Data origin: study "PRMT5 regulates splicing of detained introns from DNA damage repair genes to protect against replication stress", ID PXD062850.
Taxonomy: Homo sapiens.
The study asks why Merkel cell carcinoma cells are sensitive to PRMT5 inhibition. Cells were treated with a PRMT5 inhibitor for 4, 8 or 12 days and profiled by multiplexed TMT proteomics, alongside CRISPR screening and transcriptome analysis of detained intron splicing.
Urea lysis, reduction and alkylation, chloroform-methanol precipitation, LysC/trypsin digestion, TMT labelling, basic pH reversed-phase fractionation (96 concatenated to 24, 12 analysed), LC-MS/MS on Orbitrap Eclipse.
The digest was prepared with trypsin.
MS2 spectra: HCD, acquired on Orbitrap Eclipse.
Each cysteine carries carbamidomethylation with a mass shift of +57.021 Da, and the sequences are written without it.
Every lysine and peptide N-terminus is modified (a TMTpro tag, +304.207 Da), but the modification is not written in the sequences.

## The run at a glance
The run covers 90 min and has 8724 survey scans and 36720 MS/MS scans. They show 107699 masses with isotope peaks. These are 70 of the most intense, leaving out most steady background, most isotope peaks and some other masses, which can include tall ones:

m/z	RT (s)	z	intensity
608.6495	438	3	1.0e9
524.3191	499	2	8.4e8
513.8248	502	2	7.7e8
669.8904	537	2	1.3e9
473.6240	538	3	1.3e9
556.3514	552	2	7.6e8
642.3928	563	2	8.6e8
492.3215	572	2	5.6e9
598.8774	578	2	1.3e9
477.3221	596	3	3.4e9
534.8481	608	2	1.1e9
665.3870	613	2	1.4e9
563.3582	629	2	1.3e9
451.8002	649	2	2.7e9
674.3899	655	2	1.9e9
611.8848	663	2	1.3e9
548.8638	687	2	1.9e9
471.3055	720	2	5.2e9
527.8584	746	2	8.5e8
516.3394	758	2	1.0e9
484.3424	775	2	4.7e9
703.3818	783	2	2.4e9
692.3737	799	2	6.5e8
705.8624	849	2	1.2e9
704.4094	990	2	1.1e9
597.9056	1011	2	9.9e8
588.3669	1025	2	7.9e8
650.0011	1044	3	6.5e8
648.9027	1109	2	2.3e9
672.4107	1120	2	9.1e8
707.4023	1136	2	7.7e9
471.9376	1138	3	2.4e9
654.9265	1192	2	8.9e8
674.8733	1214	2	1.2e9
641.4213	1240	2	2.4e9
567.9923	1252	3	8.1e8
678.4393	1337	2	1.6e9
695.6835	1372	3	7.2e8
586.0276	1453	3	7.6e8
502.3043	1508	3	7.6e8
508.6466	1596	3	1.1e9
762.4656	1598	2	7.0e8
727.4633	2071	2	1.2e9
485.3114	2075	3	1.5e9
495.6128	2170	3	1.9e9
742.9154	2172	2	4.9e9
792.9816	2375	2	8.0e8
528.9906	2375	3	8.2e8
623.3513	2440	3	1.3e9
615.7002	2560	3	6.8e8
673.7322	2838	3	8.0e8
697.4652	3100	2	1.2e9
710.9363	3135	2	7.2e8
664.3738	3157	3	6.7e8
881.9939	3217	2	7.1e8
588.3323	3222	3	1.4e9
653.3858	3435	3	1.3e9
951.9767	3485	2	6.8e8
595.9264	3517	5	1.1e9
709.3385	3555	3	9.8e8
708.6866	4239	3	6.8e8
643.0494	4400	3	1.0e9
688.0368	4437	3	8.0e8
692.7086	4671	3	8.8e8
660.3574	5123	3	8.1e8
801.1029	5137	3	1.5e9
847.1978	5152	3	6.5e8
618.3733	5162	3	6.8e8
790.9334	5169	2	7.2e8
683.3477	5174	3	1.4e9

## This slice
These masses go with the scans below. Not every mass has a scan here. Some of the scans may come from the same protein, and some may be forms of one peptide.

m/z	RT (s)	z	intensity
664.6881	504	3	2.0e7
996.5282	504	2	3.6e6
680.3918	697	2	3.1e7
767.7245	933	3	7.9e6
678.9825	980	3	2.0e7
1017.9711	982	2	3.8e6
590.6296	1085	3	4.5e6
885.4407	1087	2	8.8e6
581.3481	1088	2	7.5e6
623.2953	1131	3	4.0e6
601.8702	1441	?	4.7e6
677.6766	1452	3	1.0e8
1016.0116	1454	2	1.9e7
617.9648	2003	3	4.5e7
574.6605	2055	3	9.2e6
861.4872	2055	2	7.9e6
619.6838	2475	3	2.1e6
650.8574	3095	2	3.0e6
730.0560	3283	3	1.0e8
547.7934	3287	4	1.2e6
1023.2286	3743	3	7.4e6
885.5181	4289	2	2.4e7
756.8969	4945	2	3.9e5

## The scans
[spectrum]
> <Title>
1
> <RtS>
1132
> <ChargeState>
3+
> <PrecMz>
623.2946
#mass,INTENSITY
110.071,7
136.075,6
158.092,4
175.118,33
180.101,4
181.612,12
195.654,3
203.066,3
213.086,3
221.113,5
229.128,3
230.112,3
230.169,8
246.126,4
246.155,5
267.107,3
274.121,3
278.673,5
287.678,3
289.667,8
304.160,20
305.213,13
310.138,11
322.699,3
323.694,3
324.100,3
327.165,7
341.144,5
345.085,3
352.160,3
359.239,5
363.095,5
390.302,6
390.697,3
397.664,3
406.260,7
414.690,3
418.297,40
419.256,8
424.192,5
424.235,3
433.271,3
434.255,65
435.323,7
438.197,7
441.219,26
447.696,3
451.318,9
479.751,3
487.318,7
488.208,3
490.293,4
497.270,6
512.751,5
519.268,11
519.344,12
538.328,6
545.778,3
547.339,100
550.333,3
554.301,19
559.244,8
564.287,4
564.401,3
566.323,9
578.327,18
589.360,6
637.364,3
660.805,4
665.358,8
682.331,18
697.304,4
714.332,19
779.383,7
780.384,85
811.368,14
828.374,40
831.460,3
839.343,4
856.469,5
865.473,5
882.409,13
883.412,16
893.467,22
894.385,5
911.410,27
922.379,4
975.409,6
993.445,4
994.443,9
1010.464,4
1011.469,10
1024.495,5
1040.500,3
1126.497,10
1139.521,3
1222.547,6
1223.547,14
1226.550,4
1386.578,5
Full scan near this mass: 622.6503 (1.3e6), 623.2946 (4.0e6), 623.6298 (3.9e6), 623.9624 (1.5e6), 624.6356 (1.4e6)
Proposed peptide: LCSDLM[Oxidation]NCLHER
Posterior probability: 0.99
Identified fragments:
mz,ion
110.071,imm(H)
158.092,y1-NH3
175.118,y1
221.113,y3(2+)
304.160,y2
305.213,tag ion
345.085,int CSD-H2O
363.095,int CSD
390.302,a1
414.690,y6(2+)
418.297,b1
424.192,y3-NH3
441.219,y3
488.208,y7(2+)
550.333,a2
554.301,y4
578.327,b2
637.364,a3
665.358,b3
697.304,y5-NH3
714.332,y5
780.384,b4
828.374,y6
865.473,a5
893.467,b5
911.410,y7-CH4SO
975.409,y7
1024.495,y8-CH4SO
1040.500,b6
1139.521,y9-CH4SO
1226.550,y10-CH4SO
1386.578,y11-CH4SO

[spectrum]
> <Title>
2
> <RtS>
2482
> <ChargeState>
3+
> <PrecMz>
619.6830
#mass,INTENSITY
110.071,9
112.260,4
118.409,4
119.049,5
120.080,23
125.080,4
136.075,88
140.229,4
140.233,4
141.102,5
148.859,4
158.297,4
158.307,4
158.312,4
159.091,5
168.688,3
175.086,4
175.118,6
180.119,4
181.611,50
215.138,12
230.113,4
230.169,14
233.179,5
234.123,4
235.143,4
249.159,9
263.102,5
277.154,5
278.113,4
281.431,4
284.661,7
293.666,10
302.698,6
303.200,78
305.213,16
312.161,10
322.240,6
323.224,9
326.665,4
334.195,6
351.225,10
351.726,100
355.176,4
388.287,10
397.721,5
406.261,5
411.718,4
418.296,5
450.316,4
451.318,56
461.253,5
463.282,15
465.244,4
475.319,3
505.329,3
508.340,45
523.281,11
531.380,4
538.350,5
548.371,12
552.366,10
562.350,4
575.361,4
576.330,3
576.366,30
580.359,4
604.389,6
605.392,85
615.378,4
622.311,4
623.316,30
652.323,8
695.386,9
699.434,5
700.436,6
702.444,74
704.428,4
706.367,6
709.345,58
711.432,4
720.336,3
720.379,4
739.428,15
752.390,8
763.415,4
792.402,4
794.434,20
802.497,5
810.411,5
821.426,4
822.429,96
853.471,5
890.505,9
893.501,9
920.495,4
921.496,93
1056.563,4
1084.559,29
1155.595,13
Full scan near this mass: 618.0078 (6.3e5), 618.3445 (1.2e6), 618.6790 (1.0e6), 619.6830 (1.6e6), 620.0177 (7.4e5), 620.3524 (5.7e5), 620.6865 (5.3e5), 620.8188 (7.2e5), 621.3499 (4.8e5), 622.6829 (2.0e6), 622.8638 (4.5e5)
Proposed peptide: W[Dioxidation]EGLVYAPPGK
Posterior probability: 0.90
Identified fragments:
mz,ion
136.075,imm(Y)
159.091,imm(W)
303.200,y3(2+)
305.213,tag ion
351.726,y4(2+)
451.318,y1
508.340,y2
523.281,b1
605.392,y3
652.323,b2
702.444,y4
709.345,b3
794.434,a4
822.429,b4
893.501,a5
921.496,b5
1056.563,a6
1084.559,b6
1155.595,b7

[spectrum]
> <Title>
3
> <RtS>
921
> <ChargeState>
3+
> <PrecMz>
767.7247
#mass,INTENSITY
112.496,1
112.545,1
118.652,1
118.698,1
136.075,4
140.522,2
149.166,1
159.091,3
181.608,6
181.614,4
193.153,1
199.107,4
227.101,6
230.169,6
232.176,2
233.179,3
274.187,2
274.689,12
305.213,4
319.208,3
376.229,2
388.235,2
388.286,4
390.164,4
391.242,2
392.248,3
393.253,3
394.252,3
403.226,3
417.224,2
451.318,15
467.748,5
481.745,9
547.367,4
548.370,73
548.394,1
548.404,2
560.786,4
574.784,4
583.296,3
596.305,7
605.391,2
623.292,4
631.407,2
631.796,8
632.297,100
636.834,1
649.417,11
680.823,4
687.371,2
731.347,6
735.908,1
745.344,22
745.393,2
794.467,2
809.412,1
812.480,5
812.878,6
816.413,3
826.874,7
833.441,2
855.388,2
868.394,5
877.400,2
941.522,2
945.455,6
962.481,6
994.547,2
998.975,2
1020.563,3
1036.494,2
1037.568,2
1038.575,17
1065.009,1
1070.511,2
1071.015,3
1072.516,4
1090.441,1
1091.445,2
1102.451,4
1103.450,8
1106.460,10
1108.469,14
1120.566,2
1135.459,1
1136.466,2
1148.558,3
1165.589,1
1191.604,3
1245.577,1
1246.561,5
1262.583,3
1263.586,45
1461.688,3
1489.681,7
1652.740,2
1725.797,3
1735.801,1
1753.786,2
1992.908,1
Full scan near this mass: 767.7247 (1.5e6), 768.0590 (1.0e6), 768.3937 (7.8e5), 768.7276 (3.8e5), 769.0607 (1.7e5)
Proposed peptide: NREEEWDPEYTPK
Posterior probability: 0.99
Identified fragments:
mz,ion
136.075,imm(Y)
159.091,imm(W)
199.107,int TP
227.101,int PE
274.689,y2(2+)
305.213,tag ion
390.164,int PEY
417.224,b4(2+)
451.318,y1
481.745,b5(2+)
548.370,y2
574.784,b6(2+)
623.292,b7-H2O(2+)
631.407,y3-H2O
632.297,b7(2+)
649.417,y3
680.823,b8(2+)
687.371,b3-NH3
745.344,b9(2+)
794.467,y4-H2O
812.480,y4
816.413,b4-NH3
826.874,b10(2+)
833.441,b4
855.388,y11-NH3(2+)
868.394,b11-H2O(2+)
877.400,b11(2+)
941.522,y5
945.455,b5-NH3
962.481,b5
1020.563,y6-H2O
1038.575,y6
1120.566,a6
1148.558,b6
1245.577,b7-H2O
1246.561,b7-NH3
1263.586,b7
1461.688,a9
1489.681,b9
1652.740,b10
1725.797,a11
1753.786,b11

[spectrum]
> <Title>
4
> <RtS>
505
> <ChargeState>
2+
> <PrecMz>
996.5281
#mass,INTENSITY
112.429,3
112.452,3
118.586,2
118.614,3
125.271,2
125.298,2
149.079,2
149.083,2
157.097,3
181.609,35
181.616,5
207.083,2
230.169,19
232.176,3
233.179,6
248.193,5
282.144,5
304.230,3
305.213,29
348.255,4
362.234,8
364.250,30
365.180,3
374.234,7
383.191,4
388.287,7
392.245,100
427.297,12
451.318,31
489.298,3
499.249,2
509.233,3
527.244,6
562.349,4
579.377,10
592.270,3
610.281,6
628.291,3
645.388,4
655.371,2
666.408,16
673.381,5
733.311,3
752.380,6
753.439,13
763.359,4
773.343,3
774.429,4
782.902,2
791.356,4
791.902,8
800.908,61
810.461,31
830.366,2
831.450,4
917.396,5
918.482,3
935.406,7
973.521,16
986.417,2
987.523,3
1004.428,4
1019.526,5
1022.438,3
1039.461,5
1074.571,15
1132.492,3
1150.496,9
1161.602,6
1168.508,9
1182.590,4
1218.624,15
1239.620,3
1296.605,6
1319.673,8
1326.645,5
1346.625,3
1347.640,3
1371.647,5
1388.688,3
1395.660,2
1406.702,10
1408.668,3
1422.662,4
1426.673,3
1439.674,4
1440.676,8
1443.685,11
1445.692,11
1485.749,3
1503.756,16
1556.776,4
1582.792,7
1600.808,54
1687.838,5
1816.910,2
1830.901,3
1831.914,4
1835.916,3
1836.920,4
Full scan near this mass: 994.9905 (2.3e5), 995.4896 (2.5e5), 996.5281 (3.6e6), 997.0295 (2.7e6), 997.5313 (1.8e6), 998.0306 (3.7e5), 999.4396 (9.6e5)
Proposed peptide: SPPSTGSTYGSSQK
Posterior probability: 0.99
Identified fragments:
mz,ion
282.144,int PPS
305.213,tag ion
364.250,a1
383.191,int PPST
392.245,b1
451.318,y1
489.298,b2
527.244,int PPSTGS
562.349,y2-NH3
579.377,y2
645.388,a4
655.371,b4-H2O
666.408,y3
673.381,b4
752.380,y12(2+)
753.439,y4
774.429,b5
791.902,y13-H2O(2+)
800.908,y13(2+)
810.461,y5
831.450,b6
918.482,b7
973.521,y6
987.523,precursor-H2O(2+)
1019.526,b8
1074.571,y7
1161.602,y8
1182.590,b9
1218.624,y9
1239.620,b10
1319.673,y10
1326.645,b11
1388.688,y11-H2O
1395.660,b12-H2O
1406.702,y11
1485.749,y12-H2O
1503.756,y12
1582.792,y13-H2O
1600.808,y13

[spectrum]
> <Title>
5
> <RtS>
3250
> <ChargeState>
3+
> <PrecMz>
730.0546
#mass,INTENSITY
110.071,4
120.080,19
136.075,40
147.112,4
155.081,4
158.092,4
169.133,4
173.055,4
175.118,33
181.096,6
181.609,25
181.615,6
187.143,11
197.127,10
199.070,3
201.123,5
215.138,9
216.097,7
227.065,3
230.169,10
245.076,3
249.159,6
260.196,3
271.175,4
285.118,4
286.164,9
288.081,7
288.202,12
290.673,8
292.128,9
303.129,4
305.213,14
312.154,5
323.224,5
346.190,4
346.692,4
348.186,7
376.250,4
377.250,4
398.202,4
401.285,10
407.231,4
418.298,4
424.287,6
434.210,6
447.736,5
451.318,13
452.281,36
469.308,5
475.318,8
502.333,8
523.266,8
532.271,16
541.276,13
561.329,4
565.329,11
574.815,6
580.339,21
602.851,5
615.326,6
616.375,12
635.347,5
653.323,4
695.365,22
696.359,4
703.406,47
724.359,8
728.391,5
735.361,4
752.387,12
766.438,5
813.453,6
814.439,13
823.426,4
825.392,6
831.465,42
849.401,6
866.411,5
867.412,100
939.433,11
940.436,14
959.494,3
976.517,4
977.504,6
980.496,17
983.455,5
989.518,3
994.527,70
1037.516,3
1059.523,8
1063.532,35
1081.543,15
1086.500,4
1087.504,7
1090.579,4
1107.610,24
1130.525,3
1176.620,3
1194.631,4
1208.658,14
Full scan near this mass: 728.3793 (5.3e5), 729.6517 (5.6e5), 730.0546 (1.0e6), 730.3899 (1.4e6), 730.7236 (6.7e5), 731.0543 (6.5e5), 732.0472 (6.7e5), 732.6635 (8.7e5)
Proposed peptide: FQDGDLTLYQSNTILR
Posterior probability: 0.99
Identified fragments:
mz,ion
120.080,imm(F)
136.075,imm(Y)
158.092,y1-NH3
173.055,int DG
175.118,y1
187.143,int LT-CO
197.127,int LT-H2O
215.138,int LT
216.097,int QS
271.175,y2-NH3
285.118,int SNT-H2O
288.081,int DGD
288.202,y2
292.128,int YQ
303.129,int SNT
305.213,tag ion
401.285,y3
407.231,y7-H2O(2+)
424.287,a1
452.281,b1
502.333,y4
580.339,b2
616.375,y5
695.365,b3
703.406,y6
735.361,b4-NH3
752.387,b4
813.453,y7-H2O
814.439,y7-NH3
831.465,y7
849.401,b5-H2O
867.412,b5
976.517,y8-H2O
977.504,y8-NH3
980.496,b6
994.527,y8
1063.532,b7-H2O
1081.543,b7
1090.579,y9-NH3
1107.610,y9
1176.620,b8-H2O
1194.631,b8
1208.658,y10

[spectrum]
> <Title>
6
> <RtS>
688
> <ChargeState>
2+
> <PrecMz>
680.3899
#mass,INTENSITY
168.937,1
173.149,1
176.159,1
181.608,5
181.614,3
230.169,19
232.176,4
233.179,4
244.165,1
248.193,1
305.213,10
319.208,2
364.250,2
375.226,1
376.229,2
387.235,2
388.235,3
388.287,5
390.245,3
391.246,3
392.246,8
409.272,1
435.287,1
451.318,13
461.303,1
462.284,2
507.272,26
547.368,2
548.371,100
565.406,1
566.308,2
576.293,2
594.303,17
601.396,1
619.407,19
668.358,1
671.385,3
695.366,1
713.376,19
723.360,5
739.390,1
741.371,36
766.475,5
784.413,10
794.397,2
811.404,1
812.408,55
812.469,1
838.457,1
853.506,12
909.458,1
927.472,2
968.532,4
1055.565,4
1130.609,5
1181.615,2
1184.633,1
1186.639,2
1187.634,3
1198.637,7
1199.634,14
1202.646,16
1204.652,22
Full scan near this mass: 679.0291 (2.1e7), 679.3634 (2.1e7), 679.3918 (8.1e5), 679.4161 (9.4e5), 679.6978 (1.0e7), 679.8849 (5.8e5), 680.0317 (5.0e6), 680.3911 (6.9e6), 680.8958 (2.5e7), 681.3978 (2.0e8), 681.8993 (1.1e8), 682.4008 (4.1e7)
Proposed peptide: SDSFAPK
Posterior probability: 0.99
Identified fragments:
mz,ion
305.213,tag ion
364.250,a1
375.226,y4-NH3(2+)
392.246,b1
451.318,y1
507.272,b2
548.371,y2
566.308,a3
576.293,b3-H2O
594.303,b3
601.396,y3-H2O
619.407,y3
671.385,precursor-H2O(2+)
713.376,a4
723.360,b4-H2O
741.371,b4
766.475,y4
784.413,a5
794.397,b5-H2O
812.408,b5
853.506,y5
909.458,b6
968.532,y6

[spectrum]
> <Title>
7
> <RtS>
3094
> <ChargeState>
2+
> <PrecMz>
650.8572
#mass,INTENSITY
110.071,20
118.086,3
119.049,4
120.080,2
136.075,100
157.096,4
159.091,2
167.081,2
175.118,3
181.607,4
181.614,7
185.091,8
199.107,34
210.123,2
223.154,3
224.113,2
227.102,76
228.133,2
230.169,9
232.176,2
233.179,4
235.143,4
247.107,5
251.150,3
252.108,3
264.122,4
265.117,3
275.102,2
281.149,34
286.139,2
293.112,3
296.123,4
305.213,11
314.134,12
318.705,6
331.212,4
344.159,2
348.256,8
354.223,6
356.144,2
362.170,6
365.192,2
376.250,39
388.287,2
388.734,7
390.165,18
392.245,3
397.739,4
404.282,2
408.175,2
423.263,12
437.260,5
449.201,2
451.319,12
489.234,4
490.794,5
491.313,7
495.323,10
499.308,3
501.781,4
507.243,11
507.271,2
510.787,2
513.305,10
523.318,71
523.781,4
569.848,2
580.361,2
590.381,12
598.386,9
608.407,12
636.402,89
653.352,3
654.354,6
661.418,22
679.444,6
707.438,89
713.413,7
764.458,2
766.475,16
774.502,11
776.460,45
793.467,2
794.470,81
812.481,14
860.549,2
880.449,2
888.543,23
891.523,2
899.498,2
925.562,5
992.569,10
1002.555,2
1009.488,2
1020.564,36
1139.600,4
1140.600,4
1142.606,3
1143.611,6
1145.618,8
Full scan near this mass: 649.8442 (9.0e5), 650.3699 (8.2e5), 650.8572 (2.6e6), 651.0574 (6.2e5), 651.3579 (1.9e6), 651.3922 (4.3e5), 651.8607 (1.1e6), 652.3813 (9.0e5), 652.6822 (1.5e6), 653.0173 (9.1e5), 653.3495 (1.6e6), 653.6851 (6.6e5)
Proposed peptide: AFLASPEYV
Posterior probability: 0.99
Identified fragments:
mz,ion
118.086,y1
120.080,imm(F)
136.075,imm(Y)
157.096,int SP-CO
167.081,int SP-H2O
185.091,int SP
199.107,int PE-CO
227.102,int PE
265.117,int EY-CO
275.102,int EY-H2O
281.149,y2
293.112,int EY
296.123,int SPE-H2O
305.213,tag ion
314.134,int SPE
348.256,a1
376.250,b1
390.165,int PEY
489.234,y4-H2O
495.323,a2
507.243,y4
523.318,b2
608.407,a3
636.402,b3
679.444,a4
707.438,b4
766.475,a5
776.460,b5-H2O
794.470,b5
891.523,b6
992.569,a7
1002.555,b7-H2O
1020.564,b7

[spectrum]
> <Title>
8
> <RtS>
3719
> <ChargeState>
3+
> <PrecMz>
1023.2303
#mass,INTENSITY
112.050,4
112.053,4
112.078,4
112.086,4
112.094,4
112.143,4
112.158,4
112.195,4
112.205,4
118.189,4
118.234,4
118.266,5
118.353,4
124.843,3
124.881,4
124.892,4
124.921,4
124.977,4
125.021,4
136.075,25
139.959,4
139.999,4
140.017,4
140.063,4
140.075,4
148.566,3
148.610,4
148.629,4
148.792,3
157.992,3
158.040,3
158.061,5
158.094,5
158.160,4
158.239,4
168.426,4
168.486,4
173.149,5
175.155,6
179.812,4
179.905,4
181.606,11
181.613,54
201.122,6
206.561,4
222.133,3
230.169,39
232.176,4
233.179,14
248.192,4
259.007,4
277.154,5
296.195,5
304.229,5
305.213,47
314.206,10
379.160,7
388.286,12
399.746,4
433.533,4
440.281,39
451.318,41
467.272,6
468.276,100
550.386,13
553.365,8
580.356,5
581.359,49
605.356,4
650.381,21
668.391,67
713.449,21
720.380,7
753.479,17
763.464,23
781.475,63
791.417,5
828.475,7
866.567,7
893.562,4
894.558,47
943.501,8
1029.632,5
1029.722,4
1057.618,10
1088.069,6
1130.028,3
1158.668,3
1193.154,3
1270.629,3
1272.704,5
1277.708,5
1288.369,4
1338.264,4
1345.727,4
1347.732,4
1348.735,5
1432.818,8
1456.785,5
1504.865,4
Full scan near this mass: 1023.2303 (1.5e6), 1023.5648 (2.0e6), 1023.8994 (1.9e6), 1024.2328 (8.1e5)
Proposed peptide: YISLIYTNYEAGKDDYVK
Posterior probability: 0.99
Identified fragments:
mz,ion
136.075,imm(Y)
201.122,int IS
277.154,int IY
296.195,int ISL-H2O
305.213,tag ion
314.206,int ISL
379.160,int YTN
440.281,a1
451.318,y1
468.276,b1
550.386,y2
553.365,a2
581.359,b2
605.356,int GKD
650.381,b3-H2O
668.391,b3
713.449,y3
720.380,int GKDD
753.479,a4
763.464,b4-H2O
781.475,b4
828.475,y4
866.567,a5
894.558,b5
943.501,y5
1029.632,a6
1057.618,b6
1158.668,b7
1272.704,b8
1432.818,y7

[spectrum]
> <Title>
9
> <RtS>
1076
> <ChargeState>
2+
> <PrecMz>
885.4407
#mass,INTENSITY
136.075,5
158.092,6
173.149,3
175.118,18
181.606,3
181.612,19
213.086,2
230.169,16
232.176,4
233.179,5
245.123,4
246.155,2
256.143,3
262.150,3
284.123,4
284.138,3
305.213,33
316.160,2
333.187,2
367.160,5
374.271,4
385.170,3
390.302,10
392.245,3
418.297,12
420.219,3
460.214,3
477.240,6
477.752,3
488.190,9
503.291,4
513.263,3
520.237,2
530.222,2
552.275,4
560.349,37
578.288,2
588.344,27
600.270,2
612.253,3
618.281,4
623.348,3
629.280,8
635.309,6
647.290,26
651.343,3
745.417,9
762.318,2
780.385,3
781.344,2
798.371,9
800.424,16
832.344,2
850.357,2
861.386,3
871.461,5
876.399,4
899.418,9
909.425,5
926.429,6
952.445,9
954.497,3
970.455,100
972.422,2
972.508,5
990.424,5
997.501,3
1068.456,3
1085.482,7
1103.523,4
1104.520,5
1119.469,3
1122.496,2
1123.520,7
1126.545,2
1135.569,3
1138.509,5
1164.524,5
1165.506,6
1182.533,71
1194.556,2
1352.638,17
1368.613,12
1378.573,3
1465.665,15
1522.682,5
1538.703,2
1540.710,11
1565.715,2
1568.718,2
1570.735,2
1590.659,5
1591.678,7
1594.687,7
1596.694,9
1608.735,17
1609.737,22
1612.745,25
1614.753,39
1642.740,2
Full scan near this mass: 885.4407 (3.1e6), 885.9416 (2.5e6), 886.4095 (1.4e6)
Proposed peptide: PWPDATYGTGSASR
Posterior probability: 0.99
Identified fragments:
mz,ion
136.075,imm(Y)
158.092,y1-NH3
175.118,y1
213.086,int PD
245.123,y2-NH3
256.143,int WP-CO
262.150,y2
284.123,int PDA
284.138,int WP
305.213,tag ion
316.160,y3-NH3
333.187,y3
374.271,a1
385.170,int PDAT
420.219,y4
460.214,y5-NH3
477.240,y5
560.349,a2
578.288,y6
588.344,b2
618.281,y7-NH3
635.309,y7
781.344,y8-NH3
798.371,y8
800.424,b4
871.461,b5
899.418,y9
952.445,y10-H2O
954.497,b6-H2O
970.455,y10
972.508,b6
1068.456,y11-NH3
1085.482,y11
1135.569,b7
1164.524,y12-H2O
1165.506,y12-NH3
1182.533,y12
1368.613,y13

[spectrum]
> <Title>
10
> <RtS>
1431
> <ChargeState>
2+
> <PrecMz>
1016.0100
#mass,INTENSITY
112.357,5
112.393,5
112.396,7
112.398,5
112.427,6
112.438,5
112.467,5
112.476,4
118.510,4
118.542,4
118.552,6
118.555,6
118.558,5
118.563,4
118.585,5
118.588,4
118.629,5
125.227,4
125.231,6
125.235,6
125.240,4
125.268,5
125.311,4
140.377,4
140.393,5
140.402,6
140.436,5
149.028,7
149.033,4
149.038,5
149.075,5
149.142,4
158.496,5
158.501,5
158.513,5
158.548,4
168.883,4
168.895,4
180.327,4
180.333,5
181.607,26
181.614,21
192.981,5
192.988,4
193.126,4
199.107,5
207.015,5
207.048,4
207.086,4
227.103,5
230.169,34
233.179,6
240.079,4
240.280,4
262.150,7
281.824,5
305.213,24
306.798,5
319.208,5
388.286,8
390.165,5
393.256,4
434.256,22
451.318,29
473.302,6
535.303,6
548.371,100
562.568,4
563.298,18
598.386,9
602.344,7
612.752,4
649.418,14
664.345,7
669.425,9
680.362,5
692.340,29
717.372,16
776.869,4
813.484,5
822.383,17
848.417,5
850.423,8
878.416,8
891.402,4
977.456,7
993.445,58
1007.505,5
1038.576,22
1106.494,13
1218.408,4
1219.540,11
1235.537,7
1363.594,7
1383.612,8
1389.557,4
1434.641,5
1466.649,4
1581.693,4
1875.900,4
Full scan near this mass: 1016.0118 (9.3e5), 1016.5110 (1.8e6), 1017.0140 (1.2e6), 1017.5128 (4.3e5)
Compared with scan 3, this peptide measures about 270.15 Da lighter. Recurring here: that scan's y1, y2, y3 and y6. Moved by the same mass: that scan's b4 to 563.298 (b2 here), b5 to 692.340 (b3 here), b6 to 878.416 (b4 here), b7 to 993.445 (b5 here), b9 to 1219.540 (b7 here).
Proposed peptide: EEEWDPEYTPK
Posterior probability: 0.99
Identified fragments:
mz,ion
305.213,tag ion
390.165,int PEY
434.256,b1
451.318,y1
535.303,a2
548.371,y2
563.298,b2
649.418,y3
664.345,a3
692.340,b3
850.423,a4
878.416,b4
993.445,b5
1007.505,precursor-NH3(2+)
1038.576,y6
1219.540,b7

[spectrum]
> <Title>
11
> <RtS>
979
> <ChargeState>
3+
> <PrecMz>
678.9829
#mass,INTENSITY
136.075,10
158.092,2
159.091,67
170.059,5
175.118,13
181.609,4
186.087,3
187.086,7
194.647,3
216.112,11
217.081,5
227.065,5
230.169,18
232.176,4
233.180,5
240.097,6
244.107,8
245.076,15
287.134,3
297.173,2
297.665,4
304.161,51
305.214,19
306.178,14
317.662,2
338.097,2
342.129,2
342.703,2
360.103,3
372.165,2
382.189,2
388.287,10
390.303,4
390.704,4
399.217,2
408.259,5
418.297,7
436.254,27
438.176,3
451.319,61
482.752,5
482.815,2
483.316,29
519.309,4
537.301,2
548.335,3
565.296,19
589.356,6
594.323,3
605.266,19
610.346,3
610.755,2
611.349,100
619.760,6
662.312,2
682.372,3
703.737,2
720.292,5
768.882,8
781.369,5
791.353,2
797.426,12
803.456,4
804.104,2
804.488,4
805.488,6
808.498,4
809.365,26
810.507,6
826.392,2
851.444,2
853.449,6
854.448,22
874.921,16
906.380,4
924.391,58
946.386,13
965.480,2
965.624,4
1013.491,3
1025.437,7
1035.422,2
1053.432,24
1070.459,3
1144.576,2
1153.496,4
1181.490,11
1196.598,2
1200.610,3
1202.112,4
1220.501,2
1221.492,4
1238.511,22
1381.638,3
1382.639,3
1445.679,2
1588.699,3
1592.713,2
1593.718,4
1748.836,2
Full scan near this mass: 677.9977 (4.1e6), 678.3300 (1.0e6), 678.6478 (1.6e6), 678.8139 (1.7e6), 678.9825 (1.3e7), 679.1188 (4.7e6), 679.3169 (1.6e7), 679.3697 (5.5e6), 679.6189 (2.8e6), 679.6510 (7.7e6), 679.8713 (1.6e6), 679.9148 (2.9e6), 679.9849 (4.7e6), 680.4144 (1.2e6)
Proposed peptide: MEDEDEQGWCK
Posterior probability: 0.99
Identified fragments:
mz,ion
158.092,int QG-CO
159.091,imm(W)
186.087,int QG
216.112,int GW-CO
217.081,int ED-CO
227.065,int ED-H2O
244.107,int GW
245.076,int ED
297.665,y2-NH3(2+)
305.214,tag ion
306.178,y2(2+)
360.103,int DED
372.165,int QGW
390.704,y3-NH3(2+)
399.217,y3(2+)
408.259,a1
436.254,b1
451.319,y1
537.301,a2
565.296,b2
594.323,y2-NH3
611.349,y2
662.312,b3-H2O
781.369,a4
791.353,b4-H2O
797.426,y3
809.365,b4
854.448,y4
906.380,b5-H2O
924.391,b5
965.480,y5-NH3
1025.437,a6
1035.422,b6-H2O
1053.432,b6
1153.496,a7
1181.490,b7
1220.501,b8-H2O
1221.492,b8-NH3
1238.511,b8
Probably mixed in: IKDPDASKPEDWDER (4+), giving y1 175.118, y2 304.161, y4 605.266, y5 720.292, y7 946.386, b3 965.624, y12 1748.836

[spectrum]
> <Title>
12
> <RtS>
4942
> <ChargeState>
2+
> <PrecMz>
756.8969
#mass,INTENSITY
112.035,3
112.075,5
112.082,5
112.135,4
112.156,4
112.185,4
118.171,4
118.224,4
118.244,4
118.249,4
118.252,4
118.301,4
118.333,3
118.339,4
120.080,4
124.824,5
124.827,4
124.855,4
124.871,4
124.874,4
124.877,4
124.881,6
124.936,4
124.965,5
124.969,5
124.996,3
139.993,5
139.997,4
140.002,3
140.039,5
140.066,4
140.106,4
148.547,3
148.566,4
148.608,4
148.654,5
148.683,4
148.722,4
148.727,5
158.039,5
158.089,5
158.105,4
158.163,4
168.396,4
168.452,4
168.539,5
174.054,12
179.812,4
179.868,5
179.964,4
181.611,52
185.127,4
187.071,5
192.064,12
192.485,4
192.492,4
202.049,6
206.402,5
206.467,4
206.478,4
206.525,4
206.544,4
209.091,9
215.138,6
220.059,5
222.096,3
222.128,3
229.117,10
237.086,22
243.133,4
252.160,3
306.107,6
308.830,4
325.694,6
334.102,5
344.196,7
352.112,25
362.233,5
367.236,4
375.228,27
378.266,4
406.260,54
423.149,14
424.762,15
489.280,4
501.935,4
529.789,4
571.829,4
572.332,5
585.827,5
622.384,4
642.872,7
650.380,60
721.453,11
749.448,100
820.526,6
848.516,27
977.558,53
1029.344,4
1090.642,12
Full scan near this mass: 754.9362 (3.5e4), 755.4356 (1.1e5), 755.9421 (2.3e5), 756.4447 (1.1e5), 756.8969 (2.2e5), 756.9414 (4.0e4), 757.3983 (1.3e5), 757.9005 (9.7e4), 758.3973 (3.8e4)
Proposed peptide: TPFVVEIADW[Dioxidation]
Posterior probability: 0.90
Identified fragments:
mz,ion
120.080,imm(F)
185.127,int IA
187.071,int AD
215.138,int EI-CO
229.117,int VE
237.086,y1
243.133,int EI
334.102,y2-H2O
344.196,int PFV
352.112,y2
378.266,a1
406.260,b1
423.149,y3
622.384,a3
650.380,b3
721.453,a4
749.448,b4
820.526,a5
848.516,b5
977.558,b6
1090.642,b7

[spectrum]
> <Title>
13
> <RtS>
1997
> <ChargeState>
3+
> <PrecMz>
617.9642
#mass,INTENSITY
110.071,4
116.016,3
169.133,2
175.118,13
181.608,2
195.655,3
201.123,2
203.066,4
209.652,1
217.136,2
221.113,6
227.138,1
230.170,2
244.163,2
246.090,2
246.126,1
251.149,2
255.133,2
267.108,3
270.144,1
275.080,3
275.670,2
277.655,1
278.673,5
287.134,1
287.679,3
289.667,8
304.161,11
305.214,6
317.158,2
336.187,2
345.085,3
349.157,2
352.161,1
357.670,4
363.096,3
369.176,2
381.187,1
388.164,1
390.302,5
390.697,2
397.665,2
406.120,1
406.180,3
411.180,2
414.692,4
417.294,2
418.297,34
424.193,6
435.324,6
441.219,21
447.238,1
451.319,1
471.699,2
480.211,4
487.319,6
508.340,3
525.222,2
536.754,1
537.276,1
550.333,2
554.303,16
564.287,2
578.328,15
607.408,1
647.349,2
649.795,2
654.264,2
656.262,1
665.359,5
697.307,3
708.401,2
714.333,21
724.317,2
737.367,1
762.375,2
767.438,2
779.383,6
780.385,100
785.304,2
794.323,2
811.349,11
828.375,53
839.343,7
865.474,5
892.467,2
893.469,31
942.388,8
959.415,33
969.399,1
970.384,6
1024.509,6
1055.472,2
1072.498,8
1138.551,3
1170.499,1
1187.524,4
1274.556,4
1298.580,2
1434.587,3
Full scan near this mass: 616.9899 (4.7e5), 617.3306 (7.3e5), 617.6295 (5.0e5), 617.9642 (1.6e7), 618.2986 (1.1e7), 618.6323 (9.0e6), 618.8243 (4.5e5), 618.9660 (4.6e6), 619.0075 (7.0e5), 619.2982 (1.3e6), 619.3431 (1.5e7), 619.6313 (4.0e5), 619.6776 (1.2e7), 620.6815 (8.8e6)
Relative to scan 1, this peptide measures about 15.99 Da lighter. Recurring here: that scan's y1, y2, y3, y3(2+), y4, y5, y6 and y6(2+). Moved by the same mass, divided by the ion's charge: scan 1's b6 to 1024.509, y7 to 959.415, y7(2+) to 480.211.
Proposed peptide: LCSDLMNCLHER
Posterior probability: 0.99
Identified fragments:
mz,ion
110.071,imm(H)
175.118,y1
203.066,int SD
221.113,y3(2+)
246.090,int MN
251.149,int LH
267.108,int HE
275.080,int NC
277.655,y4(2+)
287.134,y2-NH3
304.161,y2
305.214,tag ion
345.085,int CSD-H2O
349.157,y5-NH3(2+)
357.670,y5(2+)
363.096,int CSD
388.164,int NCL
390.302,a1
406.120,int MNC
406.180,y6-NH3(2+)
411.180,int CLH
414.692,y6(2+)
418.297,b1
424.193,y3-NH3
441.219,y3
471.699,y7-NH3(2+)
480.211,y7(2+)
525.222,int NCLH
536.754,y8(2+)
537.276,y4-NH3
550.333,a2
554.303,y4
578.328,b2
647.349,b3-H2O
665.359,b3
697.307,y5-NH3
714.333,y5
762.375,b4-H2O
780.385,b4
811.349,y6-NH3
828.375,y6
865.474,a5
893.469,b5
942.388,y7-NH3
959.415,y7
1024.509,b6
1055.472,y8-NH3
1072.498,y8
1138.551,b7
1170.499,y9-NH3
1187.524,y9
1274.556,y10
1298.580,b8
1434.587,y11

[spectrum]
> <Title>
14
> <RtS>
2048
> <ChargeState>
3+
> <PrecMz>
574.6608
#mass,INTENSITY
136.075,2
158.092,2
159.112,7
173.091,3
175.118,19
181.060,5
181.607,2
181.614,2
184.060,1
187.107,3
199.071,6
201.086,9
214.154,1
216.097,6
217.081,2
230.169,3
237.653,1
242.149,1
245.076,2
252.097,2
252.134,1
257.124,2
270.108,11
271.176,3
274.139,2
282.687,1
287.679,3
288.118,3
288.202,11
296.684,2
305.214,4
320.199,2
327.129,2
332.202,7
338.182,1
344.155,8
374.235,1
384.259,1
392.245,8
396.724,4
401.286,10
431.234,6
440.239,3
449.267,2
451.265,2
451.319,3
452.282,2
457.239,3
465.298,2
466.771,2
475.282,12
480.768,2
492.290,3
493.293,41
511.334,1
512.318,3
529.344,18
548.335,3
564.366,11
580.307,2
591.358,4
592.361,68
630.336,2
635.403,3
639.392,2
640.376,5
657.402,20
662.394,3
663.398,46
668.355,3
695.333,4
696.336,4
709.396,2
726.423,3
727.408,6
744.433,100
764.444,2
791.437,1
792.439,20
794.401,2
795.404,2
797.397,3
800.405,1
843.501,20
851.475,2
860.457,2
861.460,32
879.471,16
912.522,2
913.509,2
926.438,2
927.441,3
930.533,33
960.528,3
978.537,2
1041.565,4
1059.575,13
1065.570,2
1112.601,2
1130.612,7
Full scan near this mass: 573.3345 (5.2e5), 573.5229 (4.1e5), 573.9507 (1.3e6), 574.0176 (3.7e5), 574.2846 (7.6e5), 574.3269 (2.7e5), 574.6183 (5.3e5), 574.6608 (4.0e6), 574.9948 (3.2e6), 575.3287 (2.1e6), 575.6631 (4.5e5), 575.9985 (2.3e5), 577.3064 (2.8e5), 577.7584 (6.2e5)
Proposed peptide: STVAESVSQQILR
Posterior probability: 0.99
Identified fragments:
mz,ion
158.092,y1-NH3
159.112,int SV-CO
173.091,int AE-CO
175.118,y1
187.107,int SV
199.071,int ES-H2O
201.086,int AE
214.154,int QI-CO
216.097,int SQ
217.081,int ES
242.149,int QI
257.124,int QQ
270.108,int AES-H2O
271.176,y2-NH3
274.139,int SVS
288.118,int AES
288.202,y2
305.214,tag ion
344.155,int SQQ
384.259,y3-NH3
392.245,b1
401.286,y3
457.239,int SQQI
465.298,a2
475.282,b2-H2O
493.293,b2
511.334,y4-H2O
512.318,y4-NH3
529.344,y4
564.366,a3
592.361,b3
635.403,a4
640.376,y5-NH3
657.402,y5
663.398,b4
726.423,y6-H2O
727.408,y6-NH3
744.433,y6
764.444,a5
792.439,b5
843.501,y7
851.475,a6
861.460,b6-H2O
879.471,b6
912.522,y8-H2O
913.509,y8-NH3
930.533,y8
960.528,b7-H2O
978.537,b7
1041.565,y9-H2O
1059.575,y9
1065.570,b8
1112.601,y10-H2O
1130.612,y10

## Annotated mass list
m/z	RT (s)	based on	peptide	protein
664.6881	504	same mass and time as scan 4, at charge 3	SPPSTGSTYGSSQK	THRAP3
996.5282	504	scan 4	SPPSTGSTYGSSQK	THRAP3
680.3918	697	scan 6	SDSFAPK	THRAP3
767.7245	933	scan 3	NREEEWDPEYTPK	THRAP3
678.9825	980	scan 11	MEDEDEQGWCK	PACSIN2
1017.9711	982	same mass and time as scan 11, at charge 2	MEDEDEQGWCK	PACSIN2
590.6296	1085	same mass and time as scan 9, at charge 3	PWPDATYGTGSASR	THRAP3
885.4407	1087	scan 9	PWPDATYGTGSASR	THRAP3
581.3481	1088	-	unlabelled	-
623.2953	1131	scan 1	LCSDLM[Oxidation]NCLHER	PACSIN2
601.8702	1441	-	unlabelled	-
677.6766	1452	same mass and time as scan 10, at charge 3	EEEWDPEYTPK	THRAP3 (or a close relative)
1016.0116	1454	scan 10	EEEWDPEYTPK	THRAP3 (or a close relative)
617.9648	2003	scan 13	LCSDLMNCLHER	PACSIN2
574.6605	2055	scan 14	STVAESVSQQILR	RPS19BP1
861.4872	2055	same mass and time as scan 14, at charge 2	STVAESVSQQILR	RPS19BP1
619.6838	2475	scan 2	W[Dioxidation]EGLVYAPPGK	THRAP3
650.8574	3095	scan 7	AFLASPEYV	GSTP1
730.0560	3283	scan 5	FQDGDLTLYQSNTILR	GSTP1
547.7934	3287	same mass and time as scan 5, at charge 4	FQDGDLTLYQSNTILR	GSTP1
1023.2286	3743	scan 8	YISLIYTNYEAGKDDYVK	GSTP1
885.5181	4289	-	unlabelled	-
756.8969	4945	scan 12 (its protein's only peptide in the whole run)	TPFVVEIADW[Dioxidation]	PPIC (rests on one peptide)

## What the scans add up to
- Scans 1, 11 and 13: 2 peptides of Protein kinase C and casein kinase substrate in neurons protein 2 (PACSIN2, Q9UNF0). These scans cover residues 37-48 and 456-466 of its 486 residues.
- Scans 2, 3, 4, 6, 9 and 10: 6 peptides of Thyroid hormone receptor-associated protein 3 (THRAP3, Q9Y2W1). These scans cover residues 222-235, 320-333, 390-396, 471-481 and 864-876 of its 955 residues. 1 of the peptides could also come from a close relative.
- Scans 5, 7 and 8: 3 peptides of Glutathione S-transferase P (GSTP1, P09211). These scans cover residues 56-71, 104-121 and 192-200 of its 210 residues.